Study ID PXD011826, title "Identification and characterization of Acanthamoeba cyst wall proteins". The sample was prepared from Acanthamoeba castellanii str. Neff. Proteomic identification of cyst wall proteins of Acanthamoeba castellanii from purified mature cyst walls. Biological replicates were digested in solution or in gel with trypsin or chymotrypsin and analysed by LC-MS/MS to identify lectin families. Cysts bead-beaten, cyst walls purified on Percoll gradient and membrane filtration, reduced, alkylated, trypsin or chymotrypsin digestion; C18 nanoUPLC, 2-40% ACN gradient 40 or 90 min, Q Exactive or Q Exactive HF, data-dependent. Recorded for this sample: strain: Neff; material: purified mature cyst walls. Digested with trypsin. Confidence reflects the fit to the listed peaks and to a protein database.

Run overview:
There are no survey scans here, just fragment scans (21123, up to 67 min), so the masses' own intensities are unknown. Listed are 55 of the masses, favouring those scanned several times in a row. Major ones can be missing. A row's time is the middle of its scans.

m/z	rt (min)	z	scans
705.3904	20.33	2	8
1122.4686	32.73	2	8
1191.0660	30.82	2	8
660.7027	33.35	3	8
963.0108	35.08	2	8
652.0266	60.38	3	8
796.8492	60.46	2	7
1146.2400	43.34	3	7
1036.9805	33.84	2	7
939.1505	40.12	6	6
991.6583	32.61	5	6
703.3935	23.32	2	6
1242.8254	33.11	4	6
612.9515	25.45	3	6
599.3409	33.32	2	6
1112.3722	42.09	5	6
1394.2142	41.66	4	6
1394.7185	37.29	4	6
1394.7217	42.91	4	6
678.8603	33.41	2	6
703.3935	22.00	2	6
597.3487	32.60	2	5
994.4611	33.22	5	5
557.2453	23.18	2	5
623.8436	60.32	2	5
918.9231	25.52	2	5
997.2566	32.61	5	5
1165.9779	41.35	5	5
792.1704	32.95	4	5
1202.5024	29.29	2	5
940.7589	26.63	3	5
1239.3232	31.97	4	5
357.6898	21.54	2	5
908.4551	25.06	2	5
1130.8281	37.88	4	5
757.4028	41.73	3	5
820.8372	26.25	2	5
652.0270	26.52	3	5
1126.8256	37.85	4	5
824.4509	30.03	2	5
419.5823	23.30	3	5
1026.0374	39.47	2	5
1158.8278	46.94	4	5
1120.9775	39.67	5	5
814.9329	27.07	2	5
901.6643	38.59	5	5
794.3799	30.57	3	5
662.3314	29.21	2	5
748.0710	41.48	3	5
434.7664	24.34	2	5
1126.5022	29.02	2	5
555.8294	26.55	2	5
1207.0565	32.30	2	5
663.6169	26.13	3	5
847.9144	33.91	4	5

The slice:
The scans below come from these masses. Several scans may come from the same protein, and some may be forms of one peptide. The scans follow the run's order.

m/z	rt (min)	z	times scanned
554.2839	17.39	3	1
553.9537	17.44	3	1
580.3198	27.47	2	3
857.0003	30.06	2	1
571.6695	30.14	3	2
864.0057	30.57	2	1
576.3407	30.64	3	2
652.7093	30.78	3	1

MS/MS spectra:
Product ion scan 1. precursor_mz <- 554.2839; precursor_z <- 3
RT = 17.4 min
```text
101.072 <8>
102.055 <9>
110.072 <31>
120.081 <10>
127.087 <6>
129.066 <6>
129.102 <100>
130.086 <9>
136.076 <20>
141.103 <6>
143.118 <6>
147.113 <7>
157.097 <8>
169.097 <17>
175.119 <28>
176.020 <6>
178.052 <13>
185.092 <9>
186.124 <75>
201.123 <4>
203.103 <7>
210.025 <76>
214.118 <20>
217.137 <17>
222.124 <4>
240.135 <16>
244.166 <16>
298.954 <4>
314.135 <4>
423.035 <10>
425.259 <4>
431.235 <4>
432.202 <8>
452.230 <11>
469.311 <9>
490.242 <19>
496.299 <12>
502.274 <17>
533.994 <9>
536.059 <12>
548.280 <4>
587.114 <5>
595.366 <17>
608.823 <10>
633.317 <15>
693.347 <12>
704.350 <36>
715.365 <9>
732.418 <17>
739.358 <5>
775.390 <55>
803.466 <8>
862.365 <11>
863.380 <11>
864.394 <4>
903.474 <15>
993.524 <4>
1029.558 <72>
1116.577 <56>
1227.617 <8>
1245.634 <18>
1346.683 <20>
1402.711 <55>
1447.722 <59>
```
Ranking: {"EKGEAELKAAMAQQR picked at isotope +1": "90%"}
From: WH2 motif domain containing protein (ACA1_127630, L8GE17)
Ions assigned:
* 175.119 = y1
* 431.235 = y3
* 502.274 = y4
* 633.317 = y5
* 704.350 = y6
* 775.390 = y7
* 903.474 = y8
* 608.823 = y11(2+)
* 1402.711 = y13
* 693.347 = y13-NH3(2+)
* 240.135 = b2-H2O
* 314.135 = b6-NH3(2+)
* 739.358 = b7-H2O
* 102.055 = a1
* 548.280 = precursor-NH3(3+)
* 101.072 = immonium Q

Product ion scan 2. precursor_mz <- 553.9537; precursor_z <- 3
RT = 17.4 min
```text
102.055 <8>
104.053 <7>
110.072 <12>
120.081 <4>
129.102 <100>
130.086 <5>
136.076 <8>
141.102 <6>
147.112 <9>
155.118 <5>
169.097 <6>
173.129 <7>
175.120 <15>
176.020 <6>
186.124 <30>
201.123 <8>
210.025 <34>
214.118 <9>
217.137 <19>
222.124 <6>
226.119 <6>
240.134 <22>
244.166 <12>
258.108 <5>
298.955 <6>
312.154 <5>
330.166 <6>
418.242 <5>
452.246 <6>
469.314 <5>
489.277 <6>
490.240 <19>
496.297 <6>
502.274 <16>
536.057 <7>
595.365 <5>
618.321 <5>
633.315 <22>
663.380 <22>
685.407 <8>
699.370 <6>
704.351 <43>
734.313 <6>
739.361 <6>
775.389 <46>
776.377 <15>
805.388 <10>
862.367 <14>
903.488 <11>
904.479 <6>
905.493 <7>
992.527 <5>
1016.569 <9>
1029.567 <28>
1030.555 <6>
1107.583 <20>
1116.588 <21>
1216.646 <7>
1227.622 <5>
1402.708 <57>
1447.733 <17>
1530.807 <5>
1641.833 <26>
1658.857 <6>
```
Ranking: {"EKGEAELKAAMAQQR": "99%"}
From: WH2 motif domain containing protein (ACA1_127630, L8GE17)
Ions assigned:
* 175.120 = y1
* 502.274 = y4
* 633.315 = y5
* 704.351 = y6
* 775.389 = y7
* 903.488 = y8
* 452.246 = y8(2+)
* 1016.569 = y9
* 1216.646 = y11
* 1402.708 = y13
* 1530.807 = y14
* 240.134 = b2-H2O
* 739.361 = b7-H2O
* 102.055 = a1
* 258.108 = internal GEA
* 104.053 = immonium M

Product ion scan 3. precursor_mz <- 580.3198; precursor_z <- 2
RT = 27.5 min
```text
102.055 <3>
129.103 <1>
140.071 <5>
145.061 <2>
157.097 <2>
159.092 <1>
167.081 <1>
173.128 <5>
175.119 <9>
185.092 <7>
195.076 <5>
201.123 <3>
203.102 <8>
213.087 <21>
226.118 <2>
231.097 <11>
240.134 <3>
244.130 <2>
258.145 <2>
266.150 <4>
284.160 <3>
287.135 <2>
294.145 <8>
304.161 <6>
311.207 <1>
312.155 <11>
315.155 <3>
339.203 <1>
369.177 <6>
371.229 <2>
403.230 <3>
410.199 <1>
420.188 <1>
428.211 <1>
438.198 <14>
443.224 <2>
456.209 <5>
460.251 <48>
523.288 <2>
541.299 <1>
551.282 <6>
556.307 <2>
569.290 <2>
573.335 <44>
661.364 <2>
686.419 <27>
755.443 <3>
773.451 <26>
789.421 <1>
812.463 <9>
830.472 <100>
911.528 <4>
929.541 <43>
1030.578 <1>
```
Ranking: {"ETVGSLLGVER": "99%"}
From: WH2 motif domain containing protein (ACA1_127630, L8GE17)
Ions assigned:
* 175.119 = y1
* 304.161 = y2
* 403.230 = y3
* 460.251 = y4
* 573.335 = y5
* 686.419 = y6
* 773.451 = y7
* 830.472 = y8
* 929.541 = y9
* 231.097 = b2
* 287.135 = y2-NH3
* 443.224 = y4-NH3
* 556.307 = y5-NH3
* 755.443 = y7-H2O
* 812.463 = y8-H2O
* 911.528 = y9-H2O
* 213.087 = b2-H2O
* 312.155 = b3-H2O
* 369.177 = b4-H2O
* 456.209 = b5-H2O
* 569.290 = b6-H2O
* 102.055 = a1
* 203.102 = a2
* 129.103 = internal VG-CO
* 145.061 = internal GS
* 157.097 = internal VG
* 173.128 = internal TV-CO
* 201.123 = internal TV
* 226.118 = internal VGS-H2O
* 240.134 = internal TVG-H2O
* 244.130 = internal VGS
* 258.145 = internal TVG
* 371.229 = internal GSLL

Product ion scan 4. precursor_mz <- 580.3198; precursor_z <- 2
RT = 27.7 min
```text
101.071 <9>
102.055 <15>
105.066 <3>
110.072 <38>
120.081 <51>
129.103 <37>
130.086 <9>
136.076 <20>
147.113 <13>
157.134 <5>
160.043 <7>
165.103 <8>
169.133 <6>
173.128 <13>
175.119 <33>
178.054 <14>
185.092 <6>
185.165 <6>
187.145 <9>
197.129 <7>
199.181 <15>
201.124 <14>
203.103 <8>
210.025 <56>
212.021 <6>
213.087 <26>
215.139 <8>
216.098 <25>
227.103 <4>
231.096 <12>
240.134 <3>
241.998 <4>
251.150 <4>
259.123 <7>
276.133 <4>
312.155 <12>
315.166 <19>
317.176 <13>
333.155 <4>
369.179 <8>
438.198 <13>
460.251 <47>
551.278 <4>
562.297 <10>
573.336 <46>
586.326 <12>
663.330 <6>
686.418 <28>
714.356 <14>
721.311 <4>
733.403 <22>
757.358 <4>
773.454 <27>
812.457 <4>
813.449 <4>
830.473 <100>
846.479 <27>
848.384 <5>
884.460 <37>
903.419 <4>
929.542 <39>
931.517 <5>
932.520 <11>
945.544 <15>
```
Same precursor as scan 3 and at about the same time. Recurring here: that scan's b2, y1, y4, y5, y6, y7, y8 and y9.
Ranking: {"ETVGSLLGVER": "99%"}
From: WH2 motif domain containing protein (ACA1_127630, L8GE17)
Ions assigned:
* 175.119 = y1
* 460.251 = y4
* 573.336 = y5
* 686.418 = y6
* 773.454 = y7
* 830.473 = y8
* 929.542 = y9
* 231.096 = b2
* 812.457 = y8-H2O
* 813.449 = y8-NH3
* 213.087 = b2-H2O
* 312.155 = b3-H2O
* 369.179 = b4-H2O
* 102.055 = a1
* 203.103 = a2

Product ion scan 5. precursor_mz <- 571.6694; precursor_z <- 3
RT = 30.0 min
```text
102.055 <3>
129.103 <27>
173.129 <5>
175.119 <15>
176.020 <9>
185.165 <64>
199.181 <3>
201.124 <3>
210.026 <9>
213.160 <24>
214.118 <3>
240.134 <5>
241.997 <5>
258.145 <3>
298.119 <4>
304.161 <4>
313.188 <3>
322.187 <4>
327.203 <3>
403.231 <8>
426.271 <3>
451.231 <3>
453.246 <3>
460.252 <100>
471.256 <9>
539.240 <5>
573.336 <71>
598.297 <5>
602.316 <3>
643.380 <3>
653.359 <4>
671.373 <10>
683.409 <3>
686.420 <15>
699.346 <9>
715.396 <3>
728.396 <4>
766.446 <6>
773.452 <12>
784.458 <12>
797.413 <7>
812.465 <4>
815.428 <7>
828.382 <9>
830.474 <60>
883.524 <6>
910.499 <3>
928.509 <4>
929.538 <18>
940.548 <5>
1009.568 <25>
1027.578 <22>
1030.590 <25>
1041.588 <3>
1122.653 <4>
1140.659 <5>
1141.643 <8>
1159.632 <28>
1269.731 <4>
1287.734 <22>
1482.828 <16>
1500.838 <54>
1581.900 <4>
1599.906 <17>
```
Compared with scan 3, the neutral mass is about 553.36 Da heavier. Recurring here: scan 3's y2, y3, y4, y5, y6, y7, y8 and y9. Shifted by that mass: scan 3's b2 to 784.458 (b8 here).
Ranking: {"LVGGVKETVGSLLGVER": "99%"}
From: WH2 motif domain containing protein (ACA1_127630, L8GE17)
Ions assigned:
* 175.119 = y1
* 304.161 = y2
* 403.231 = y3
* 460.252 = y4
* 573.336 = y5
* 686.420 = y6
* 773.452 = y7
* 830.474 = y8
* 929.538 = y9
* 1030.590 = y10
* 1159.632 = y11
* 1287.734 = y12
* 1500.838 = y15
* 1599.906 = y16
* 213.160 = b2
* 327.203 = b4
* 426.271 = b5
* 683.409 = b7
* 784.458 = b8
* 883.524 = b9
* 940.548 = b10
* 1027.578 = b11
* 1140.659 = b12
* 812.465 = y8-H2O
* 1482.828 = y15-H2O
* 1581.900 = y16-H2O
* 766.446 = b8-H2O
* 1009.568 = b11-H2O
* 1122.653 = b12-H2O
* 185.165 = a2
* 173.129 = internal TV-CO
* 201.124 = internal TV
* 214.118 = internal VGG
* 240.134 = internal KE-H2O
* 258.145 = internal KE
* 313.188 = internal VGGV
* 102.055 = immonium E

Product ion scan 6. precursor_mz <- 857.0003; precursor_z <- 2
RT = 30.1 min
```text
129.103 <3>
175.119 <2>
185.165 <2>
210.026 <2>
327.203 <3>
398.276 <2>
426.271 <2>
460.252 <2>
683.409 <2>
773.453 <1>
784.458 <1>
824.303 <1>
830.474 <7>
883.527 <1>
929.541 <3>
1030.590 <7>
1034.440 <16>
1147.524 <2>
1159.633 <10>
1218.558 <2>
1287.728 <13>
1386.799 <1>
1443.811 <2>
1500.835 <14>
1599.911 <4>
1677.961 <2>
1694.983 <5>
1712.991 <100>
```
The same neutral mass as scan 5, at another charge and at about the same time. Recurring here: that scan's y7, y8, y9, y10, y11, y12, y15 and y16.
Ranking: {"LVGGVKETVGSLLGVER": "99%"}
From: WH2 motif domain containing protein (ACA1_127630, L8GE17)
Ions assigned:
* 175.119 = y1
* 460.252 = y4
* 773.453 = y7
* 830.474 = y8
* 929.541 = y9
* 1030.590 = y10
* 1159.633 = y11
* 1287.728 = y12
* 1386.799 = y13
* 1443.811 = y14
* 1500.835 = y15
* 1599.911 = y16
* 327.203 = b4
* 426.271 = b5
* 683.409 = b7
* 784.458 = b8
* 883.527 = b9
* 185.165 = a2
* 398.276 = a5
* 1712.991 = precursor

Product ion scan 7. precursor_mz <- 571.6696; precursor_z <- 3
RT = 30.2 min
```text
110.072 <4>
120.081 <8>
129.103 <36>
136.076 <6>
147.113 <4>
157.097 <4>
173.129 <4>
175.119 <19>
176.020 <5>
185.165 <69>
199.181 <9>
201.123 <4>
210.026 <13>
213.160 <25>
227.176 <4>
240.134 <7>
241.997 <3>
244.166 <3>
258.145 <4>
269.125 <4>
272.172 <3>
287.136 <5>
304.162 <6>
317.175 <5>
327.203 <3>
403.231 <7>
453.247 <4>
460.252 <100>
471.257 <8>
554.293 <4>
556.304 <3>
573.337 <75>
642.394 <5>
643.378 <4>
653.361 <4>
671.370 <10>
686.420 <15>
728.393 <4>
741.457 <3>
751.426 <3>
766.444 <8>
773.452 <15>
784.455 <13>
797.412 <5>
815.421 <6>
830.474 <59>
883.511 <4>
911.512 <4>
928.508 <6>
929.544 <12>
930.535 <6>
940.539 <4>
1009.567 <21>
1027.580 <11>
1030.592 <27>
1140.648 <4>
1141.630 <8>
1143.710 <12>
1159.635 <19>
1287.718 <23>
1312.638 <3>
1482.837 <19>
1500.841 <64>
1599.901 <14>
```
The same precursor as scan 5 and at about the same time. Shared peaks include that scan's y7, y8, y9, y10, y11, y12, y15 and y16.
Ranking: {"LVGGVKETVGSLLGVER": "99%"}
From: WH2 motif domain containing protein (ACA1_127630, L8GE17)
Ions assigned:
* 175.119 = y1
* 304.162 = y2
* 403.231 = y3
* 460.252 = y4
* 573.337 = y5
* 686.420 = y6
* 773.452 = y7
* 830.474 = y8
* 929.544 = y9
* 1030.592 = y10
* 1159.635 = y11
* 1287.718 = y12
* 1500.841 = y15
* 1599.901 = y16
* 213.160 = b2
* 327.203 = b4
* 784.455 = b8
* 940.539 = b10
* 1027.580 = b11
* 287.136 = y2-NH3
* 556.304 = y5-NH3
* 1141.630 = y11-H2O
* 1482.837 = y15-H2O
* 766.444 = b8-H2O
* 1009.567 = b11-H2O
* 185.165 = a2
* 129.103 = internal VG-CO
* 157.097 = internal VG
* 173.129 = internal TV-CO
* 199.181 = internal LL-CO
* 201.123 = internal TV
* 227.176 = internal LL
* 240.134 = internal KE-H2O
* 258.145 = internal KE

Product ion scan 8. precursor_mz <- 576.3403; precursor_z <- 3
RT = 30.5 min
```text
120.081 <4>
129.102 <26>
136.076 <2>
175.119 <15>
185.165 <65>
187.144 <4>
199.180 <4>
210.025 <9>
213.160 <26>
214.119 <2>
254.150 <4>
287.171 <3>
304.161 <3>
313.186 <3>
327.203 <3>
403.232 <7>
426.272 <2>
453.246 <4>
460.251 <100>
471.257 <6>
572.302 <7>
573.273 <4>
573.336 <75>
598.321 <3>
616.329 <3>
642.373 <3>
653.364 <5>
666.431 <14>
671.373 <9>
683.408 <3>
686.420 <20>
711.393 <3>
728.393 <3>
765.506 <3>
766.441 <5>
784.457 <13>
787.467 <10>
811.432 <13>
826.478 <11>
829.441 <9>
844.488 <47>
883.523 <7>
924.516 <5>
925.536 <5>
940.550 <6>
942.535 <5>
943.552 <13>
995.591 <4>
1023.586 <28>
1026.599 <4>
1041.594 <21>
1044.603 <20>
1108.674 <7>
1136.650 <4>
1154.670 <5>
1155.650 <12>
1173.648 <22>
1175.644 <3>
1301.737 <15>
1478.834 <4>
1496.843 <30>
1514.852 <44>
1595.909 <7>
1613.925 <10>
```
Ranking: unassigned

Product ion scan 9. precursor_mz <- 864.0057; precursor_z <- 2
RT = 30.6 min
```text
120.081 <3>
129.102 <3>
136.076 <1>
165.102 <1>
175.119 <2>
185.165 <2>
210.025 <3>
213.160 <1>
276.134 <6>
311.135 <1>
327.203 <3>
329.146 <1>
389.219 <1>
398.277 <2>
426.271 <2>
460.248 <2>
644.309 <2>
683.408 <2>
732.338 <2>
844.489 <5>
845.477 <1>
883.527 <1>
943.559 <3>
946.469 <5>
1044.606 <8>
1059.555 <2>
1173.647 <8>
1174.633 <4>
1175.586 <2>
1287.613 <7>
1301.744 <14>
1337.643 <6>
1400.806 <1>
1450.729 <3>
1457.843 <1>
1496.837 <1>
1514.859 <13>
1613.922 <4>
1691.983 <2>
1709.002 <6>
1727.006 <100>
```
Ranking: none found

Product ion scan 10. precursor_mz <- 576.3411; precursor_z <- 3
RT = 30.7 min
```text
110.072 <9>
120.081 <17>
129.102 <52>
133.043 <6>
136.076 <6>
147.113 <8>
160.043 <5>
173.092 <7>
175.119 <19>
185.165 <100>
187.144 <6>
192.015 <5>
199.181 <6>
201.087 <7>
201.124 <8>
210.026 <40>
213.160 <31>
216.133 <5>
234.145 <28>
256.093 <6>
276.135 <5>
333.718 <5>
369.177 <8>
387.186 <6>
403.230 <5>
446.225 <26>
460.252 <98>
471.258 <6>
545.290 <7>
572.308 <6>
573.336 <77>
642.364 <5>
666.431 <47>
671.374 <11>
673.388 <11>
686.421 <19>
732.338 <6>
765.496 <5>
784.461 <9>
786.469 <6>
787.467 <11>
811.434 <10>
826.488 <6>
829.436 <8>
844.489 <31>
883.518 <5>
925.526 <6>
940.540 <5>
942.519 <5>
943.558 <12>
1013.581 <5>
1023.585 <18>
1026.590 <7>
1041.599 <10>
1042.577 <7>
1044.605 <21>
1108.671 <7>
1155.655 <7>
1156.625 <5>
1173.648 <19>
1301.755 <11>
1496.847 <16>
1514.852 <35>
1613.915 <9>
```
Ranking: none found

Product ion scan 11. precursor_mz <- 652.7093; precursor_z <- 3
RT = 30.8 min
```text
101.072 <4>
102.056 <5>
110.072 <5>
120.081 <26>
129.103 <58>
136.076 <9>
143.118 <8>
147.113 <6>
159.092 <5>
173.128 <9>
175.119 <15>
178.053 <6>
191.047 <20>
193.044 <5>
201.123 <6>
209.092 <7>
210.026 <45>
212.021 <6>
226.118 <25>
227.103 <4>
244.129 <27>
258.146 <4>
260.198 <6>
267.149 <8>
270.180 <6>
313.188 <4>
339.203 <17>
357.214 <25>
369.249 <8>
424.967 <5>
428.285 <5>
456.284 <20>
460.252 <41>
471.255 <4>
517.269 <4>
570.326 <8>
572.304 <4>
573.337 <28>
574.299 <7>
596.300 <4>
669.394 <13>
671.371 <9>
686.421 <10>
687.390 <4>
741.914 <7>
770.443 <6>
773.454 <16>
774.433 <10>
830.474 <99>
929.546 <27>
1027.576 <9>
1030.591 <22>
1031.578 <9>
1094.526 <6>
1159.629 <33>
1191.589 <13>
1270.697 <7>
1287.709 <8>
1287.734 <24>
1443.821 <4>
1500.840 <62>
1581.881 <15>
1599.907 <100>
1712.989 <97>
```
Compared with scan 7, this peptide measures about 243.12 Da heavier. Shared peaks include scan 7's y7, y8, y9, y10, y11, y12, y15 and y16. Shifted by that mass: that scan's b2 to 456.284 (b4 here), b4 to 570.326 (b6 here), b8 to 1027.576 (b10 here), b11 to 1270.697 (b13 here).
Ranking: {"DKLVGGVKETVGSLLGVER": "99%"}
From: WH2 motif domain containing protein (ACA1_127630, L8GE17)
Ions assigned:
* 175.119 = y1
* 460.252 = y4
* 573.337 = y5
* 686.421 = y6
* 773.454 = y7
* 830.474 = y8
* 929.546 = y9
* 1030.591 = y10
* 1159.629 = y11
* 1287.734 = y12
* 1443.821 = y14
* 1500.840 = y15
* 1599.907 = y16
* 1712.989 = y17
* 244.129 = b2
* 357.214 = b3
* 456.284 = b4
* 570.326 = b6
* 669.394 = b7
* 1027.576 = b10
* 1270.697 = b13
* 741.914 = y15-H2O(2+)
* 226.118 = b2-H2O
* 227.103 = b2-NH3
* 339.203 = b3-H2O
* 428.285 = a4
* 173.128 = internal TV-CO
* 201.123 = internal TV
* 258.146 = internal KE
* 270.180 = internal LVG
* 313.188 = internal VGGV
* 102.056 = immonium E

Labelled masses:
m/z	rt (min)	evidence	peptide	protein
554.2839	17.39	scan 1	EKGEAELKAAMAQQR picked at isotope +1	WH2 motif domain containing protein (L8GE17)
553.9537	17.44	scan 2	EKGEAELKAAMAQQR	WH2 motif domain containing protein (L8GE17)
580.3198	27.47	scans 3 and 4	ETVGSLLGVER	WH2 motif domain containing protein (L8GE17)
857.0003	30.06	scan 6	LVGGVKETVGSLLGVER	WH2 motif domain containing protein (L8GE17)
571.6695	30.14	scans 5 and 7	LVGGVKETVGSLLGVER	WH2 motif domain containing protein (L8GE17)
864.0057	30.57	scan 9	unlabelled	-
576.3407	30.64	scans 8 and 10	unlabelled	-
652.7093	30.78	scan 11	DKLVGGVKETVGSLLGVER	WH2 motif domain containing protein (L8GE17)

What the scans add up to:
- Scans 1, 2, 3, 4, 5, 6, 7 and 11: 4 peptides of WH2 motif domain containing protein (ACA1_127630, L8GE17). These scans cover residues 19-37 and 47-61 of its 335 residues.